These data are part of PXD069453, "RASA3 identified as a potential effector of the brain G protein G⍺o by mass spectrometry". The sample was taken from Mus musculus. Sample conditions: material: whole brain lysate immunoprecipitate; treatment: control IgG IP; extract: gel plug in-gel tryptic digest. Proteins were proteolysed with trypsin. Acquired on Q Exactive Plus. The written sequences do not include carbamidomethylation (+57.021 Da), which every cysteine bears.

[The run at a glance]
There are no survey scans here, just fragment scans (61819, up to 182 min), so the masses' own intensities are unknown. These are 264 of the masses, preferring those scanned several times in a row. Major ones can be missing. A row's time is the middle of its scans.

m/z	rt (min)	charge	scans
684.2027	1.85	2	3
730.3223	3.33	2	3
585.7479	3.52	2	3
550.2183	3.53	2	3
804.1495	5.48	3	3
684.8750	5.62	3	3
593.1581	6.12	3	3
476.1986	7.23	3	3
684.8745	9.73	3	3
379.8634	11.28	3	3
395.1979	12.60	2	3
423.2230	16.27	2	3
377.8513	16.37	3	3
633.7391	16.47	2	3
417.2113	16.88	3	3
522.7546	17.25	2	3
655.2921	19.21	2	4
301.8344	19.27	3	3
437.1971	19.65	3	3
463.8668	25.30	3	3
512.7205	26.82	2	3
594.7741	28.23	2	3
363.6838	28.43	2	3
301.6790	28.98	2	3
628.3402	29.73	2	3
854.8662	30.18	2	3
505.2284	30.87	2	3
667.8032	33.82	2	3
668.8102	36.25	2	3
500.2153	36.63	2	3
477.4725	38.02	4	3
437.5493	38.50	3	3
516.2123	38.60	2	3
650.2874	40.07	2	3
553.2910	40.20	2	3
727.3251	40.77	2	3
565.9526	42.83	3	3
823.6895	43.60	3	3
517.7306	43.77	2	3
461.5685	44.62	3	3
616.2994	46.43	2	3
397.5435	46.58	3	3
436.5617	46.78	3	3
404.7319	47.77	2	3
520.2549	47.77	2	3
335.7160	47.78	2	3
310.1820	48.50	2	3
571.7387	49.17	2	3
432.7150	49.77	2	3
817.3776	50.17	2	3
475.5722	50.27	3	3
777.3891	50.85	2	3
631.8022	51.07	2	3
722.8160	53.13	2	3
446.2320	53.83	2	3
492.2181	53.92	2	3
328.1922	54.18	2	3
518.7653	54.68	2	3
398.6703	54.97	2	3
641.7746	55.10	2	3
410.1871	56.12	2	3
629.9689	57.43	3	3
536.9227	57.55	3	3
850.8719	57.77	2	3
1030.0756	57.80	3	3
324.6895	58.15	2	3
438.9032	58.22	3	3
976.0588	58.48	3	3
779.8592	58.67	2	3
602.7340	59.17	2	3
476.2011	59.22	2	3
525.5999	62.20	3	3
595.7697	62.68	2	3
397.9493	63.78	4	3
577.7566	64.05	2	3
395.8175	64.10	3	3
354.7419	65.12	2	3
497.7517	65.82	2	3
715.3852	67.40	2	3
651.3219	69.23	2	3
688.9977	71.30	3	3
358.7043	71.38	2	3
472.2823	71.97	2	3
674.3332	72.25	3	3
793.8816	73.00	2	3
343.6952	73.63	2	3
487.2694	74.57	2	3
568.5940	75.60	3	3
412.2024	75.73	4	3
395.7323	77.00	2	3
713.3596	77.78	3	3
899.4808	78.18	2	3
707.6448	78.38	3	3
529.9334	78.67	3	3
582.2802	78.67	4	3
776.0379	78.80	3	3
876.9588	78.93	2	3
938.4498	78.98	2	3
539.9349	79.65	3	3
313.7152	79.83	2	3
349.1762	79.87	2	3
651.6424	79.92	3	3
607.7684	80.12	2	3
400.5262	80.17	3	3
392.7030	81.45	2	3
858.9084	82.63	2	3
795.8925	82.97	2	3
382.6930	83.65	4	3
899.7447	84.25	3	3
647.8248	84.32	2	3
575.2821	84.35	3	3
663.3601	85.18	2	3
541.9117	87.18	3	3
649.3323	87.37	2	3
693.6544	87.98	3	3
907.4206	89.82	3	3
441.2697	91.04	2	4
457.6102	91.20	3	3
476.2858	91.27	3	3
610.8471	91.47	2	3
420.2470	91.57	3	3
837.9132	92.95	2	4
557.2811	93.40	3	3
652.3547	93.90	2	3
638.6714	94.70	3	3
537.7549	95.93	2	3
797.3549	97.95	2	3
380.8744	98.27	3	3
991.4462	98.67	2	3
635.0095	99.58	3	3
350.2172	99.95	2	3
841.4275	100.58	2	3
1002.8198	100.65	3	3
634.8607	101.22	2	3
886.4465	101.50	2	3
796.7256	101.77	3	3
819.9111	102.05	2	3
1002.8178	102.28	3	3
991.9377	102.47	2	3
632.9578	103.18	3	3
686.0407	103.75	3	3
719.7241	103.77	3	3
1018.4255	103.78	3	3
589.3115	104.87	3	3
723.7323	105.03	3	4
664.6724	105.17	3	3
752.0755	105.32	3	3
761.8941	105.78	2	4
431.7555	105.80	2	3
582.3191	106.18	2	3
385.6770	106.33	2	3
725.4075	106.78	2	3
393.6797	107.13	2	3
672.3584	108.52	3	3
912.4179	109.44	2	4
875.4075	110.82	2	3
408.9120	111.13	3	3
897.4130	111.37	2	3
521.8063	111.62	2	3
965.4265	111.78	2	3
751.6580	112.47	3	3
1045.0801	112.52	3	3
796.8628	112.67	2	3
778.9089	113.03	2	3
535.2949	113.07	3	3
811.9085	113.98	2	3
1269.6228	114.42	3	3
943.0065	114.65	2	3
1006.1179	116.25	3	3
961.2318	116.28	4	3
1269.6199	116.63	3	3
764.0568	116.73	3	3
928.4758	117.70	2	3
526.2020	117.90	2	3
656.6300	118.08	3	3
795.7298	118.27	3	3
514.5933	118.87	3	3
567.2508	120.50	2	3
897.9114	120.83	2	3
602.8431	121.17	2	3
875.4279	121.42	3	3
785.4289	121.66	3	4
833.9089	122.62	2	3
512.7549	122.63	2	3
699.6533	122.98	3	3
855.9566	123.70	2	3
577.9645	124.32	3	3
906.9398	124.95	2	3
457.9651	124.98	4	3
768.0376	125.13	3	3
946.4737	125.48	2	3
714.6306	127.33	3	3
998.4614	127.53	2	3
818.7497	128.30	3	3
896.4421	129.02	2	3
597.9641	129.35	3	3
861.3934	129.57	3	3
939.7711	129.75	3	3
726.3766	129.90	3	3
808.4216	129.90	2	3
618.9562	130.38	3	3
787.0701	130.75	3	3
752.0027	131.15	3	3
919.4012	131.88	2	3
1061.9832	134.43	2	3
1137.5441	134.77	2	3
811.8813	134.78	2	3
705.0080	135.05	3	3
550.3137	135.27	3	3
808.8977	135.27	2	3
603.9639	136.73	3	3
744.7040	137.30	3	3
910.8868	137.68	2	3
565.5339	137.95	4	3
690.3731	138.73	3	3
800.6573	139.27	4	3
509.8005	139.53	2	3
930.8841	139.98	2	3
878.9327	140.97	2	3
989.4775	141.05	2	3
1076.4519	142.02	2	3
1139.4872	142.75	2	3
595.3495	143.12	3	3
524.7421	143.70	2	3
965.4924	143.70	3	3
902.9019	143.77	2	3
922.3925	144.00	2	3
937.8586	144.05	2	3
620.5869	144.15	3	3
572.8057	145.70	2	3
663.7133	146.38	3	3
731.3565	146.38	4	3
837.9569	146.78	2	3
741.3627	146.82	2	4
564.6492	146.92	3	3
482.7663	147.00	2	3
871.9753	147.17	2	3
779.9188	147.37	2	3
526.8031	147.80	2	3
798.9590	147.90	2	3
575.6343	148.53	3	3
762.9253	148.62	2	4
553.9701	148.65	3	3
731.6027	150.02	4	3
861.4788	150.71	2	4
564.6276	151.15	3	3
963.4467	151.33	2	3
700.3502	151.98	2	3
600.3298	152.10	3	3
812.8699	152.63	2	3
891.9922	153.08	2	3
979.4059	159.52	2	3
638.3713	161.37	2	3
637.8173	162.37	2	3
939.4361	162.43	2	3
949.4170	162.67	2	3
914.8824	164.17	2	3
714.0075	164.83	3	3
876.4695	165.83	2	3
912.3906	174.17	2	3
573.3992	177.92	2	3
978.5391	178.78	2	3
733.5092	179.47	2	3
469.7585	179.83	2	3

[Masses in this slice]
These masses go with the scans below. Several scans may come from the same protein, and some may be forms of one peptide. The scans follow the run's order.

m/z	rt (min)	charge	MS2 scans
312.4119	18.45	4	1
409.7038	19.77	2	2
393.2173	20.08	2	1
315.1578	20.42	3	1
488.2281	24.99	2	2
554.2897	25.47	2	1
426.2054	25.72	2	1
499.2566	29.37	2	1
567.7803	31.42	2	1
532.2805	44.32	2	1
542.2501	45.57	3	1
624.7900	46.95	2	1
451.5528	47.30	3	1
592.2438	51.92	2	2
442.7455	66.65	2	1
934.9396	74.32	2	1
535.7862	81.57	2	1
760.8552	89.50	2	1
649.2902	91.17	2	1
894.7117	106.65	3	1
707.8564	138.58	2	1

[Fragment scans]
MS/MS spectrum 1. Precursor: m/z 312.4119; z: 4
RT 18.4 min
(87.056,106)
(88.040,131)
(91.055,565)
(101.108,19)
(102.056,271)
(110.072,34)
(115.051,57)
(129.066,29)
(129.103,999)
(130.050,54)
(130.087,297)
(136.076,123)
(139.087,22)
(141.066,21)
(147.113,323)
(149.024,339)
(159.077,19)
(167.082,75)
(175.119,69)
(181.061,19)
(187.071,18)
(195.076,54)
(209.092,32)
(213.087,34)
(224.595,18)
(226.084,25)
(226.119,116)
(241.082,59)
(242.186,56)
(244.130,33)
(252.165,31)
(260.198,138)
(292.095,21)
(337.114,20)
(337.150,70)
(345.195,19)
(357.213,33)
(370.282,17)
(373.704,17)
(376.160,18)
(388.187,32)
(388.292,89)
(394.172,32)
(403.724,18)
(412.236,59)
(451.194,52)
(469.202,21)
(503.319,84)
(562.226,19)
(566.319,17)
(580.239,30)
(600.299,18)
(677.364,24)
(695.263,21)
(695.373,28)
Interpretation: EENKGGEDKLK
Estimated probability: 99%
Fragment ions: immonium N at 87.06, immonium D at 88.04, immonium K at 101.11, a1 at 102.06, y1-H2O at 129.10, y1-NH3 at 130.09, y1 at 147.11, b2-H2O at 241.08, y2-H2O at 242.19, y4^2 at 252.17, y2 at 260.20, y6^2 at 345.20, internal-DKL at 357.21, y3-H2O at 370.28, y7^2 at 373.70, y3 at 388.29, y4 at 503.32

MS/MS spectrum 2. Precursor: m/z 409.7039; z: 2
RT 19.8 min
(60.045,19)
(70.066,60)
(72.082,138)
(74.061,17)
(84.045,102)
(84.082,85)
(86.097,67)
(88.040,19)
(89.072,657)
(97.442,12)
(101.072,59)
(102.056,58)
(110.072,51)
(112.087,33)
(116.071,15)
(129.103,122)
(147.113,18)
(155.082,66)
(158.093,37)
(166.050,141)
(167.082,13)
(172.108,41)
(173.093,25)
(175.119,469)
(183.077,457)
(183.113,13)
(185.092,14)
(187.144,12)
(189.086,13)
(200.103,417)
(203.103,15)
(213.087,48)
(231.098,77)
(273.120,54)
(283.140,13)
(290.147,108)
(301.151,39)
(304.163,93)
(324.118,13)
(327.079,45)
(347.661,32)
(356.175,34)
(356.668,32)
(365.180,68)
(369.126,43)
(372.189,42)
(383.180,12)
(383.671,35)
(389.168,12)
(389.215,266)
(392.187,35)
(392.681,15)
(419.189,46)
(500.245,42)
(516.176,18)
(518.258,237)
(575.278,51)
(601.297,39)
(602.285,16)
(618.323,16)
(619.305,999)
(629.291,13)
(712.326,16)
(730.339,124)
Interpretation: AQTEVDR
Estimated probability: 99%
Fragment ions: immonium V at 72.08, immonium T at 74.06, immonium E-H2O at 84.05, immonium D at 88.04, immonium Q at 101.07, immonium E at 102.06, immonium R-NH3 at 112.09, y1-NH3 at 158.09, a2 at 172.11, y1 at 175.12, b2-NH3 at 183.08, b2 at 200.10, internal-TE-CO at 203.10, internal-TE-H2O at 213.09, internal-TE at 231.10, y2-NH3 at 273.12, b3-H2O at 283.14, y2 at 290.15, b3 at 301.15, y6-H2O^2 at 365.18, y3-NH3 at 372.19, y3 at 389.22, y4-H2O at 500.25, y4 at 518.26, y5-H2O at 601.30, y5 at 619.31, y6-NH3 at 730.34

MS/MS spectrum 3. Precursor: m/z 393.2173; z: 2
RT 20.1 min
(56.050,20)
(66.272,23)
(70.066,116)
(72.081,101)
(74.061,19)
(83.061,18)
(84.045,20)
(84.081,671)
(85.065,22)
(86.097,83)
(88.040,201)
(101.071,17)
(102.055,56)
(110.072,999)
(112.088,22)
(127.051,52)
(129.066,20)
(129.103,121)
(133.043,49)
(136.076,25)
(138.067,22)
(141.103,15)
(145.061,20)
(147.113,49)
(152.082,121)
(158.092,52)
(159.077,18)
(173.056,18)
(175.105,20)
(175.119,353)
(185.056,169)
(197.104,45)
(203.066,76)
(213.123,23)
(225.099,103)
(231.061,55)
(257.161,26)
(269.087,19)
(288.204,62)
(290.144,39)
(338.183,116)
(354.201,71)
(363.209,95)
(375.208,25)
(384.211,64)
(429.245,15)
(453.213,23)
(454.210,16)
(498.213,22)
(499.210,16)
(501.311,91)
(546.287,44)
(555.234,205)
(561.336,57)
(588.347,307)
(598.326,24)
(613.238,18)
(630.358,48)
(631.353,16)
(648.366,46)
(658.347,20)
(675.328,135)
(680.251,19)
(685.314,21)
Interpretation: HSSSLVR
Estimated probability: 50%
Other candidates: HSIATTR 10%
Fragment ions (best match): immonium V at 72.08, immonium L/I at 86.10, immonium H at 110.07, immonium R-NH3 at 112.09, y1-NH3 at 158.09, y1 at 175.12, a2 at 197.10, b2 at 225.10, y2-NH3 at 257.16, precursor-H2O^2 at 384.21, y5 at 561.34, y6-H2O at 630.36, y6-NH3 at 631.35, y6 at 648.37

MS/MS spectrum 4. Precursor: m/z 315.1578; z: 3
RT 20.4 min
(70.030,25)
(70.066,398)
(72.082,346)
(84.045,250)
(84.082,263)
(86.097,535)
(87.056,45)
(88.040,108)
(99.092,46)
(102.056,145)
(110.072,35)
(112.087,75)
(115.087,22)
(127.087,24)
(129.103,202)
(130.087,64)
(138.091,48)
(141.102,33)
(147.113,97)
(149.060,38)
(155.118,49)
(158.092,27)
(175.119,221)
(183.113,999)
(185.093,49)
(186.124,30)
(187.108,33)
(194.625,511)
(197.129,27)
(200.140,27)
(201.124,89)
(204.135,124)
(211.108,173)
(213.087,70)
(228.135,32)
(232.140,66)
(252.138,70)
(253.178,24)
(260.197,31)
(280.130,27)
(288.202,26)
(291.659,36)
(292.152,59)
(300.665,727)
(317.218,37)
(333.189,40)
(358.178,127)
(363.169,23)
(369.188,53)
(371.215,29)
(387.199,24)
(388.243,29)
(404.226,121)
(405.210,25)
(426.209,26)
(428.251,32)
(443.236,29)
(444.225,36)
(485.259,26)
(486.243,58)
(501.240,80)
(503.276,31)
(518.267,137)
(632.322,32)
Interpretation: EVDPDGRR
Estimated probability: 99%
Fragment ions: immonium P at 70.07, immonium V at 72.08, immonium E-H2O at 84.05, immonium D at 88.04, a1 at 102.06, immonium R-NH3 at 112.09, y1-NH3 at 158.09, y1 at 175.12, internal-DP-CO at 185.09, y3^2 at 194.63, a2 at 201.12, b2-H2O at 211.11, internal-DP at 213.09, y4^2 at 252.14, y5-H2O^2 at 291.66, y5-NH3^2 at 292.15, y5^2 at 300.67, y6^2 at 358.18, y3-NH3 at 371.22, y3 at 388.24, internal-PDGR at 426.21, y4-H2O at 485.26, y4-NH3 at 486.24

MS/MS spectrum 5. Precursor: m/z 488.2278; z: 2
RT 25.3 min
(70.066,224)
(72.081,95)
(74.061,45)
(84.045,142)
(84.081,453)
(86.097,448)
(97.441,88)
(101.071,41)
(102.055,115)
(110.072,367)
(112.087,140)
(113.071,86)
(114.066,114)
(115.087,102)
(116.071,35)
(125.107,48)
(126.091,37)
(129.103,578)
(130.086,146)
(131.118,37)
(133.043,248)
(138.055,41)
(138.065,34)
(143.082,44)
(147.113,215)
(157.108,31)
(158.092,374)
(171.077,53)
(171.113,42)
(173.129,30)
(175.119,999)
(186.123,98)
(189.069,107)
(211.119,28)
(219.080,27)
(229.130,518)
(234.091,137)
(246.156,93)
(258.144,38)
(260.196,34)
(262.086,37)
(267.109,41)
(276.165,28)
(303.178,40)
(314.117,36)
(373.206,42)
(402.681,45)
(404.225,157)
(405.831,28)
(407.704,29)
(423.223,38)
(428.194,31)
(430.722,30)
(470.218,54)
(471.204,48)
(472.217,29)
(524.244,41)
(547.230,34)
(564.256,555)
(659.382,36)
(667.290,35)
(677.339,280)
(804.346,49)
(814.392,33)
Interpretation: no reliable match

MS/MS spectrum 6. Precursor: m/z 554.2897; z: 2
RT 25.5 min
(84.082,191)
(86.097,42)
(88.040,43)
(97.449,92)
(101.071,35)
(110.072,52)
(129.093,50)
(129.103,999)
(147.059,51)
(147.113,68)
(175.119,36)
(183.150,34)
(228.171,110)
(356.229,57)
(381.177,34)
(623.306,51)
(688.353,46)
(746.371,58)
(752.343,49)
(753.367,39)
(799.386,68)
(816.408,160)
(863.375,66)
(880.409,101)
Interpretation: VKQELESM[Oxidation]K
Estimated probability: 99%
Fragment ions: immonium K-NH3 at 84.08, immonium L/I at 86.10, immonium Q at 101.07, y1-H2O at 129.10, y1 at 147.11, b2 at 228.17, b3 at 356.23, y3 at 381.18, y5 at 623.31, y6-CH4SO at 688.35, y6 at 752.34, y7-CH4SO at 816.41, y7-NH3 at 863.38, y7 at 880.41

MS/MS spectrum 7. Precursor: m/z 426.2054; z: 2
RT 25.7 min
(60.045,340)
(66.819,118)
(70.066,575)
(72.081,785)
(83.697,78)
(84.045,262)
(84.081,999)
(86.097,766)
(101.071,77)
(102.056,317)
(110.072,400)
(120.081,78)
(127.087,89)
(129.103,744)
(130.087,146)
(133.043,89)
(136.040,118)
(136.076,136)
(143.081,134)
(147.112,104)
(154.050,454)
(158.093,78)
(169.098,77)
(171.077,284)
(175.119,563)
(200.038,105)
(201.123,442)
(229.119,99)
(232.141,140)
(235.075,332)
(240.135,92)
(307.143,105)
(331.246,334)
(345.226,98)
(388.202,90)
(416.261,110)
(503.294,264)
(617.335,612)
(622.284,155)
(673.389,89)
Interpretation: SM[Oxidation]NSALGR
Estimated probability: 99%
Fragment ions: a1 at 60.05, immonium L/I at 86.10, y1-NH3 at 158.09, b2-CH4SO at 171.08, y1 at 175.12, y2 at 232.14, b2 at 235.08, y3 at 345.23, y4 at 416.26, y5 at 503.29, y6 at 617.34

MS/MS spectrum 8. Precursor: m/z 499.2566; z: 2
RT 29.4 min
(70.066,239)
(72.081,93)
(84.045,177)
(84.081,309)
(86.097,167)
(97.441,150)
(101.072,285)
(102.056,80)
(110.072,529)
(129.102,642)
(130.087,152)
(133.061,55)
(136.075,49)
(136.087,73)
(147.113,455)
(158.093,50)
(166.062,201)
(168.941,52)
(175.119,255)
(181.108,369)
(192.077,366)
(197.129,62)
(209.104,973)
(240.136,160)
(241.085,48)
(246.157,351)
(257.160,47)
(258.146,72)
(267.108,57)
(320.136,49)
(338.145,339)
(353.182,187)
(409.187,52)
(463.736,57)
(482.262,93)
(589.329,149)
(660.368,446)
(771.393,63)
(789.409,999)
Interpretation: AHEATLEAR
Estimated probability: 99%
Fragment ions: immonium E-H2O at 84.05, immonium L/I at 86.10, immonium E at 102.06, immonium H at 110.07, y1-NH3 at 158.09, y1 at 175.12, a2 at 181.11, b2 at 209.10, y2 at 246.16, internal-HE at 267.11, b3-H2O at 320.14, b3 at 338.15, b4 at 409.19, y8^2 at 463.74, y5 at 589.33, y6 at 660.37, y7-H2O at 771.39, y7 at 789.41

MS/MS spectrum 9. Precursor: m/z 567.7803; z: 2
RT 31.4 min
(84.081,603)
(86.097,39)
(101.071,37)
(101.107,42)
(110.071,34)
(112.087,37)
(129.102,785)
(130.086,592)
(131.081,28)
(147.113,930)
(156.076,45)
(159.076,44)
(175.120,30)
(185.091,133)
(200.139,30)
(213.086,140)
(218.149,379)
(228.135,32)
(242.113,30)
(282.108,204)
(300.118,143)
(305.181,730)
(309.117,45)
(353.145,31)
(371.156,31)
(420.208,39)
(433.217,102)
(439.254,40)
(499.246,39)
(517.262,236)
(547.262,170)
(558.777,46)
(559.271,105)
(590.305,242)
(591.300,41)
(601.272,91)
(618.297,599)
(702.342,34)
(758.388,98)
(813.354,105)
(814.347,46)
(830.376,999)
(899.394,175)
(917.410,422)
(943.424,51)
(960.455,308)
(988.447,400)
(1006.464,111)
Interpretation: RFENAPDSAK
Estimated probability: 99%
Fragment ions: immonium K-NH3 at 84.08, immonium K at 101.11, immonium R-NH3 at 112.09, y1-H2O at 129.10, y1-NH3 at 130.09, internal-SA-CO at 131.08, y1 at 147.11, internal-SA at 159.08, internal-PD-CO at 185.09, y2-H2O at 200.14, internal-PD at 213.09, y2 at 218.15, internal-PDS-H2O at 282.11, internal-PDS at 300.12, y3 at 305.18, internal-APDS at 371.16, y4 at 420.21, b3 at 433.22, y5-H2O at 499.25, y5 at 517.26, b4 at 547.26, precursor-H2O^2 at 558.78, precursor-NH3^2 at 559.27, a5 at 590.31, b5-NH3 at 601.27, b5 at 618.30, y7 at 702.34, b7-NH3 at 813.35, b7 at 830.38, b8-H2O at 899.39, b8 at 917.41, a9 at 960.46, b9 at 988.45

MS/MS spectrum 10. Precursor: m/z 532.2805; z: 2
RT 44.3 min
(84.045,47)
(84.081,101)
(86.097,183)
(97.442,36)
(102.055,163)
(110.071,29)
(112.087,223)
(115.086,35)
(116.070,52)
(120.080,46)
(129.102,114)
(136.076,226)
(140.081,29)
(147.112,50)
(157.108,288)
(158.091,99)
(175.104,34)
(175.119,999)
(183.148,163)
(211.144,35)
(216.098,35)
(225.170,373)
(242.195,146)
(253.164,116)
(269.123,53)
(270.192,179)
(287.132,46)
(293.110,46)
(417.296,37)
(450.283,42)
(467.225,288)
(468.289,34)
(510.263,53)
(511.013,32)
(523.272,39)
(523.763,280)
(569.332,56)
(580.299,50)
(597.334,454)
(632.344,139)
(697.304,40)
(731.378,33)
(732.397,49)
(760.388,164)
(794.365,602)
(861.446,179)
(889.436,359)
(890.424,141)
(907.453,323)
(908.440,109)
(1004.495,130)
Interpretation: RLPTEYER
Estimated probability: 99%
Fragment ions: immonium E-H2O at 84.05, immonium L/I at 86.10, immonium E at 102.06, immonium R-NH3 at 112.09, immonium Y at 136.08, y1-H2O at 157.11, y1-NH3 at 158.09, y1 at 175.12, internal-LP-CO at 183.15, internal-LP at 211.14, a2 at 242.20, b2-NH3 at 253.16, b2 at 270.19, y2-NH3 at 287.13, internal-EY at 293.11, b4-H2O at 450.28, y3 at 467.23, b4 at 468.29, precursor-H2O^2 at 523.27, precursor-NH3^2 at 523.76, b5-NH3 at 580.30, b5 at 597.33, y5 at 697.30, a6 at 732.40, b6 at 760.39, y6 at 794.37, a7 at 861.45, b7 at 889.44, y7-NH3 at 890.42, y7 at 907.45

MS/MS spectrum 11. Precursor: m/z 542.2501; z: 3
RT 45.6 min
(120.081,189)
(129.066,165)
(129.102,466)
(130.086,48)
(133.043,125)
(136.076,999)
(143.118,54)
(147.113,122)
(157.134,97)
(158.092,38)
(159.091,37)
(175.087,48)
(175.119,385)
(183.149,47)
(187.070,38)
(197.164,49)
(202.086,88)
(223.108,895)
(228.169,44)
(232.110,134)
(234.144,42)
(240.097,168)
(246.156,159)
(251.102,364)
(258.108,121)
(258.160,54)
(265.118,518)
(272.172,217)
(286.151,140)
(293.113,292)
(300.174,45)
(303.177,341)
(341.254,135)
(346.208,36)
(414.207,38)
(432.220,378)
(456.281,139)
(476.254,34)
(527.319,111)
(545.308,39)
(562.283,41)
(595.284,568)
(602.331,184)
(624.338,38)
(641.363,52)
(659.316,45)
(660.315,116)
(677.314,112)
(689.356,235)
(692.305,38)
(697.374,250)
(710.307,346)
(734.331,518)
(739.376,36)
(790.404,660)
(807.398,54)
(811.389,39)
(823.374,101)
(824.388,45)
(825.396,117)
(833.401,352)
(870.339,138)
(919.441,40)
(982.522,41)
Interpretation: KVLDANNCDYEQR
Estimated probability: 99%
Fragment ions: immonium C(cam) at 133.04, immonium Y at 136.08, y1-NH3 at 158.09, y1 at 175.12, b2 at 228.17, y2-NH3 at 286.15, y2 at 303.18, b3 at 341.25, y3-H2O at 414.21, y3 at 432.22, b4 at 456.28, b5 at 527.32, y4 at 595.28, b6-NH3 at 624.34, b6 at 641.36, y5-H2O at 692.31, y5 at 710.31, y6 at 870.34

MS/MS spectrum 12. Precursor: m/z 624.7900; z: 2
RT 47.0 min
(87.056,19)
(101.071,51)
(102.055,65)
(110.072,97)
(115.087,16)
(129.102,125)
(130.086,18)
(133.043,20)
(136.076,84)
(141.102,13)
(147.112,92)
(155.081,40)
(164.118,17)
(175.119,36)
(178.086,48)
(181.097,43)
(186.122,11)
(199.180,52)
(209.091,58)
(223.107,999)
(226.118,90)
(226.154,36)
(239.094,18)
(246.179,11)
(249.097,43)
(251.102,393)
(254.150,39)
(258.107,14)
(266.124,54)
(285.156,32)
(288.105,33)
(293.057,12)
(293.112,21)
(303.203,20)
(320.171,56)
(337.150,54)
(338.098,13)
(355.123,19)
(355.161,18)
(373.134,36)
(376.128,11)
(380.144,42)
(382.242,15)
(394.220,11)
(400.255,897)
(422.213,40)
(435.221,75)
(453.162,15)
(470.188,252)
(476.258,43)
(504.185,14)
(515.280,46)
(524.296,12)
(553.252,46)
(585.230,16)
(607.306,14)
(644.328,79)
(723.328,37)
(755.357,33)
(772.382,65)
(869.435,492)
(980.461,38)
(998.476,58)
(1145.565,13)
Interpretation: SYEPQEDPGVK
Estimated probability: 99%
Fragment ions: immonium Q at 101.07, immonium E at 102.06, y1-H2O at 129.10, y1-NH3 at 130.09, immonium Y at 136.08, y1 at 147.11, internal-PG at 155.08, a2 at 223.11, internal-PQ at 226.12, y2 at 246.18, b2 at 251.10, internal-PGV at 254.15, internal-QE at 258.11, internal-YE at 293.11, y3 at 303.20, internal-EPQ-H2O at 337.15, internal-QED-H2O at 355.12, internal-EPQ at 355.16, internal-QED at 373.13, b3 at 380.14, y4-H2O at 382.24, y4 at 400.26, y8^2 at 435.22, internal-PQED at 470.19, y5 at 515.28, y6 at 644.33, y7-NH3 at 755.36, y7 at 772.38, y8 at 869.44, y9-H2O at 980.46, y9 at 998.48

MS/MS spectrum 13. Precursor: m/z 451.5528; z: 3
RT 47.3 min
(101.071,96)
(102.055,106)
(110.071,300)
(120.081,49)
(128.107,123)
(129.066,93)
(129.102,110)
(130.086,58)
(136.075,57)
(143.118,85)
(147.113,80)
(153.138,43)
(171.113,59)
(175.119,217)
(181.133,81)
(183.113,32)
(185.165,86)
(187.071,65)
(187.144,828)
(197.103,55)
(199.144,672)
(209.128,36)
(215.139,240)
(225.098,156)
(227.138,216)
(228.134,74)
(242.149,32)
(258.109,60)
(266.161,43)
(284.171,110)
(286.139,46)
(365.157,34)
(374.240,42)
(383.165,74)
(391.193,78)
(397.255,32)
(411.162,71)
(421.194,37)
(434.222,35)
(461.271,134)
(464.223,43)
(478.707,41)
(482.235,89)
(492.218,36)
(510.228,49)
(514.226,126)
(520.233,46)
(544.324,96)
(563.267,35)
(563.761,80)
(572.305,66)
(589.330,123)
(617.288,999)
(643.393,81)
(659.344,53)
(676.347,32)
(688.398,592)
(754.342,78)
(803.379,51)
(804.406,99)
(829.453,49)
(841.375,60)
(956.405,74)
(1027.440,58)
Interpretation: QVEELLM[Oxidation]AM[Oxidation]EK
Estimated probability: 90%
Fragment ions: a1 at 101.07, immonium E at 102.06, y1-H2O at 129.10, y1-NH3 at 130.09, y1 at 147.11, b2 at 228.13, y7^2 at 434.22, y9^2 at 563.27, y6 at 754.34

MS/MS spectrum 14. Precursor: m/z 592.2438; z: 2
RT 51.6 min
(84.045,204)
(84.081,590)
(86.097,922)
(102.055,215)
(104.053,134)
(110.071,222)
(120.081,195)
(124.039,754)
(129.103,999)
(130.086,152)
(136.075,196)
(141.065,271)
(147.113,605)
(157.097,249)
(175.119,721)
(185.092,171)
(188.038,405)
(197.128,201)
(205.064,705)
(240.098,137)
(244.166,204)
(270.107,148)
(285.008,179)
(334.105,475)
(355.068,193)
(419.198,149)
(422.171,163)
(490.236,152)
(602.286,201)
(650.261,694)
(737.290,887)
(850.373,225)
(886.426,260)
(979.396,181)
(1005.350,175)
Interpretation: GM[Oxidation]EISPMCDK
Estimated probability: 99%
Fragment ions: immonium E-H2O at 84.05, immonium K-NH3 at 84.08, immonium L/I at 86.10, immonium E at 102.06, immonium M at 104.05, y1-H2O at 129.10, y1-NH3 at 130.09, b2-CH4SO at 141.07, y1 at 147.11, internal-SP-CO at 157.10, internal-SP at 185.09, b2 at 205.06, b3-CH4SO at 270.11, b3 at 334.11, y3 at 422.17, y5 at 650.26, y6 at 737.29, y7 at 850.37

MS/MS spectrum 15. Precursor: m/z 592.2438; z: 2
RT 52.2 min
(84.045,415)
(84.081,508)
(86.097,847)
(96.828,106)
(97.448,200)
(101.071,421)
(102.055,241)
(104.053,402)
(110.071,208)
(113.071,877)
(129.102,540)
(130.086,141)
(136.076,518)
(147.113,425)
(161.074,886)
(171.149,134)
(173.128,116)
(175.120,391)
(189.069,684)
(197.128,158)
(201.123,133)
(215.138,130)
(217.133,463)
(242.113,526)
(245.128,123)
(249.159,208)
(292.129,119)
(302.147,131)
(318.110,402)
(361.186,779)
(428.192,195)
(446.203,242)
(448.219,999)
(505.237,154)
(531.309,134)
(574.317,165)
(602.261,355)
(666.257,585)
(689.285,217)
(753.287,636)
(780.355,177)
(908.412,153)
Interpretation: GMEISPM[Oxidation]CDK
Estimated probability: 99%
Fragment ions: immonium E-H2O at 84.05, immonium K-NH3 at 84.08, immonium L/I at 86.10, immonium E at 102.06, immonium M at 104.05, y1-H2O at 129.10, y1-NH3 at 130.09, y1 at 147.11, a2 at 161.07, b2 at 189.07, b3 at 318.11, y5-CH4SO at 602.26, y5 at 666.26, y6 at 753.29

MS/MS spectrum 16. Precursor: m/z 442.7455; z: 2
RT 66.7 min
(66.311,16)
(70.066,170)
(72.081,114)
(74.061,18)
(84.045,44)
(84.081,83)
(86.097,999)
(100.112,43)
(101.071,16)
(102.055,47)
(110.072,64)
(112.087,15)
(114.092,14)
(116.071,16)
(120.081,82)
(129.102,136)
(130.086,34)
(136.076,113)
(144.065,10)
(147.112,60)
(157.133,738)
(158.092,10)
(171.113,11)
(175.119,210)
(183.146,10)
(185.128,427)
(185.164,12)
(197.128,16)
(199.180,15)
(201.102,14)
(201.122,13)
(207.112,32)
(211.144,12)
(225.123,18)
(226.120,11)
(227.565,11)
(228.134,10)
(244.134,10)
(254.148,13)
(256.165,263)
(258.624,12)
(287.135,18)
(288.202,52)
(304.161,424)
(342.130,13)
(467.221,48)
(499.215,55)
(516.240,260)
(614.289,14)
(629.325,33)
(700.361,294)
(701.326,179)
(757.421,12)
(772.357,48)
Interpretation: AIAIPDER
Estimated probability: 98%
Fragment ions: immonium P at 70.07, immonium E-H2O at 84.05, immonium L/I at 86.10, immonium E at 102.06, immonium R-NH3 at 112.09, a2 at 157.13, y1-NH3 at 158.09, y1 at 175.12, b2 at 185.13, internal-IP at 211.14, b3 at 256.17, y4^2 at 258.62, y2-NH3 at 287.14, y2 at 304.16, internal-PDE at 342.13, y4-NH3 at 499.22, y4 at 516.24, y5 at 629.33, y6 at 700.36

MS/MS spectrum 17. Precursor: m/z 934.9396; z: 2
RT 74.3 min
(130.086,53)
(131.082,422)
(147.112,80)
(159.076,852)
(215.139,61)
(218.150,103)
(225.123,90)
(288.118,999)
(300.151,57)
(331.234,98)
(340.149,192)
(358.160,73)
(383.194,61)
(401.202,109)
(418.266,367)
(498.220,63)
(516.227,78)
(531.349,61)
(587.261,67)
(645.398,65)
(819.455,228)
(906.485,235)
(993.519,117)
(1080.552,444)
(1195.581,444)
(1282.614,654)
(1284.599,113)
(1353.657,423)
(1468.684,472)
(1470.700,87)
Interpretation: SAELDASDSSSSSNLSLAK
Estimated probability: 99%
Fragment ions: y1-NH3 at 130.09, a2 at 131.08, y1 at 147.11, b2 at 159.08, y2 at 218.15, b3 at 288.12, y3 at 331.23, internal-ELD-H2O at 340.15, internal-ELD at 358.16, b4-H2O at 383.19, b4 at 401.20, y4 at 418.27, b5-H2O at 498.22, b5 at 516.23, y5 at 531.35, b6 at 587.26, y6 at 645.40, y8 at 819.46, y9 at 906.49, y10 at 993.52, y11 at 1080.55, y12 at 1195.58, y13 at 1282.61, y14 at 1353.66, y15 at 1468.68

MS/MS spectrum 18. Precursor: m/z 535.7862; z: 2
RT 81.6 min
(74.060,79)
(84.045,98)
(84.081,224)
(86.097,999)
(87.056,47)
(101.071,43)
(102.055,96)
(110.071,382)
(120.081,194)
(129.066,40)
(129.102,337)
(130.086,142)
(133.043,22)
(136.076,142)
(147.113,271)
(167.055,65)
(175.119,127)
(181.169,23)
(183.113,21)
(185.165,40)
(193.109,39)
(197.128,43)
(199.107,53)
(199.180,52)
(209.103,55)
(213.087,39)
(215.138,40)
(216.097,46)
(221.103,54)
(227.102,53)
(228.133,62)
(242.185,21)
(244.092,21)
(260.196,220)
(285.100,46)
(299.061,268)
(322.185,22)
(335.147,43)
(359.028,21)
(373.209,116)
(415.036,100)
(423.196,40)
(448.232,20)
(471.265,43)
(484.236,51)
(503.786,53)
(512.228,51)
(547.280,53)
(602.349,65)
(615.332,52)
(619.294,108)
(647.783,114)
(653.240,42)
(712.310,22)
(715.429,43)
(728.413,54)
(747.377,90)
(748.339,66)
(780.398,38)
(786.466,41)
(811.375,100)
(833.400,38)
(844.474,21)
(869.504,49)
Interpretation: HM[Oxidation]NLLADLK
Estimated probability: 98%
Fragment ions: immonium K-NH3 at 84.08, immonium L/I at 86.10, immonium N at 87.06, immonium H at 110.07, y1-H2O at 129.10, y1-NH3 at 130.09, y1 at 147.11, b2-CH4SO at 221.10, y2-H2O at 242.19, y2 at 260.20, b2 at 285.10, b3-CH4SO at 335.15, b4-CH4SO at 448.23, a4 at 484.24, precursor-CH4SO^2 at 503.79, b4 at 512.23, b7-CH4SO at 747.38, y7 at 786.47, b7 at 811.38, y8-CH4SO at 869.50

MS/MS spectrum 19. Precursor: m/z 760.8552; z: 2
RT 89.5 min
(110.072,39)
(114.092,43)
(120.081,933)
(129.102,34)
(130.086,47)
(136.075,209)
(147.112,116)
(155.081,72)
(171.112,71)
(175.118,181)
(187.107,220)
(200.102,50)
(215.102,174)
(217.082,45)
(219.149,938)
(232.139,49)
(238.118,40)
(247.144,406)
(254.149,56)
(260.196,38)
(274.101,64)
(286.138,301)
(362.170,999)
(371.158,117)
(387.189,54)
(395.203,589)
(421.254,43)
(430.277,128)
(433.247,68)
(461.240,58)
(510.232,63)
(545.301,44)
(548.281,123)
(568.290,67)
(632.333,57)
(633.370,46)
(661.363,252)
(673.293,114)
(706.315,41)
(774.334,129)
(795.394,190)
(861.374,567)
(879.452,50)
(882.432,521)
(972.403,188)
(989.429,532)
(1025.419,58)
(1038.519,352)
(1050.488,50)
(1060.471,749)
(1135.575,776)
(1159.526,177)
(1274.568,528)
Interpretation: FVDVAQSTYDYGR
Estimated probability: 99%
Fragment ions: immonium F at 120.08, immonium Y at 136.08, internal-VA at 171.11, y1 at 175.12, internal-VD-CO at 187.11, internal-AQ at 200.10, internal-VD at 215.10, a2 at 219.15, y2 at 232.14, b2 at 247.14, internal-DVA at 286.14, b3 at 362.17, y3 at 395.20, a4 at 433.25, b4 at 461.24, y4 at 510.23, y5 at 673.29, y6 at 774.33, y7 at 861.37, y8-NH3 at 972.40, y8 at 989.43, y9 at 1060.47, y10 at 1159.53, y11 at 1274.57

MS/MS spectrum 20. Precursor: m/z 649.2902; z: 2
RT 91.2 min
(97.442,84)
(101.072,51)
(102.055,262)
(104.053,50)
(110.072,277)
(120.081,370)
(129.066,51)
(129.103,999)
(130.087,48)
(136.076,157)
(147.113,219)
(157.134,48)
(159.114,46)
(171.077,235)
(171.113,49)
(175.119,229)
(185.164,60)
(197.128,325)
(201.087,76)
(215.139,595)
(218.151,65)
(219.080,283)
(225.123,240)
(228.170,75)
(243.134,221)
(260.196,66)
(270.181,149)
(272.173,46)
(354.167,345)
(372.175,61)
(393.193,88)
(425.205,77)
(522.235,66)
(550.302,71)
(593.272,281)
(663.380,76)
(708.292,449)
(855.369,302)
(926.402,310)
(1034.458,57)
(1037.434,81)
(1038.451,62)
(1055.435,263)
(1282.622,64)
Interpretation: EIEAFDAESMR
Estimated probability: 99%
Fragment ions: a1 at 102.06, immonium M at 104.05, immonium F at 120.08, y1 at 175.12, internal-EA at 201.09, a2 at 215.14, internal-SM at 219.08, b2-H2O at 225.12, b2 at 243.13, b3-H2O at 354.17, b3 at 372.18, y3 at 393.19, b4-H2O at 425.21, y4 at 522.24, y5 at 593.27, y6 at 708.29, y7 at 855.37, y8 at 926.40, y9-H2O at 1037.43, y9 at 1055.44

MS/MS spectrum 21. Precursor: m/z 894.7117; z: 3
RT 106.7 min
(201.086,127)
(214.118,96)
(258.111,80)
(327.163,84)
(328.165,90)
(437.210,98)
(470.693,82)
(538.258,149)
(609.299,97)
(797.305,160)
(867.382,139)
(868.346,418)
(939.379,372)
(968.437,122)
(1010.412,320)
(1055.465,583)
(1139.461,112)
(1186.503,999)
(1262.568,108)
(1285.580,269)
Interpretation: HDNEETAAAAEGSNVMSTEEATFDR
Estimated probability: 99%
Fragment ions: internal-AE at 201.09, internal-NV at 214.12, y3 at 437.21, y4 at 538.26, y5 at 609.30, b7 at 797.31, y7 at 867.38, b8 at 868.35, b9 at 939.38, y8 at 968.44, b10 at 1010.41, y9 at 1055.47, b11 at 1139.46, y10 at 1186.50, y11 at 1285.58

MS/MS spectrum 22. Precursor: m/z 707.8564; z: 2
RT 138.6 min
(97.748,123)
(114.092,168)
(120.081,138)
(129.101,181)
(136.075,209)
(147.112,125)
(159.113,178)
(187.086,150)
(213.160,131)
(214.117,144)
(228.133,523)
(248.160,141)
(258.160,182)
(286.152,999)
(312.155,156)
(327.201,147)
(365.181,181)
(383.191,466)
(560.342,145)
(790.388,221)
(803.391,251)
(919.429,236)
Interpretation: [Gln->pyro-Glu]-QISALEDDLAQTK
Estimated probability: 99%
Fragment ions: y1-H2O at 129.10, y1 at 147.11, y2 at 248.16, b3 at 312.16, b4-H2O at 365.18, b4 at 383.19, y5 at 560.34, y7 at 790.39, y8 at 919.43

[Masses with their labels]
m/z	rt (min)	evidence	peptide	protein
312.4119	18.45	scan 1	EENKGGEDKLK	Ywhae
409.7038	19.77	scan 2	AQTEVDR	Erc1
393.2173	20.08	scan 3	HSSSLVR (uncertain)	-
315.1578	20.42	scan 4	EVDPDGRR	Dnm1l
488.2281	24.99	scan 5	not assigned	-
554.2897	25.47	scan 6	VKQELESM[Oxidation]K	Erc1
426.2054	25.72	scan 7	SM[Oxidation]NSALGR	Aimp2
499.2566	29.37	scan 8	AHEATLEAR	Erc1
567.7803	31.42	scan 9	RFENAPDSAK	Erc1
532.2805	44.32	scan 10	RLPTEYER	Mark3
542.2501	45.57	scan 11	KVLDANNCDYEQR	Mark3
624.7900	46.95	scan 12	SYEPQEDPGVK	Taldo1
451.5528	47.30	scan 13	QVEELLM[Oxidation]AM[Oxidation]EK	Erc1
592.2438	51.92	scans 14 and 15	GM[Oxidation]EISPMCDK	Pde4d (or a close relative)
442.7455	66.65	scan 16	AIAIPDER	a variant or close relative of Mark3
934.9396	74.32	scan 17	SAELDASDSSSSSNLSLAK	Mark3
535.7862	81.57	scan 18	HM[Oxidation]NLLADLK	Pde4d
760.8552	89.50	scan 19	FVDVAQSTYDYGR	Sestd1
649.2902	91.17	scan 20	EIEAFDAESMR	Taok2 (or a close relative)
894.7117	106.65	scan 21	HDNEETAAAAEGSNVMSTEEATFDR	Vps50
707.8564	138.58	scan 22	[Gln->pyro-Glu]-QISALEDDLAQTK	Nde1

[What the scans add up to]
- Scans 2, 6, 8, 9 and 13: 5 peptides of ELKS/Rab6-interacting/CAST family member 1 (Erc1, Q99MI1). These scans cover residues 367-376, 720-728, 754-760 and 877-896 of its 1120 residues.
- Scans 10, 11, 16 and 17: 4 peptides of MAP/microtubule affinity-regulating kinase 3 (Mark3, Q03141) or of its close relatives.
- Scans 14, 15 and 18: 2 peptides of 3',5'-cyclic-AMP phosphodiesterase 4D (Pde4d, Q01063). These scans cover residues 517-525 and 592-601 of its 747 residues. 1 of the peptides could also come from a close relative.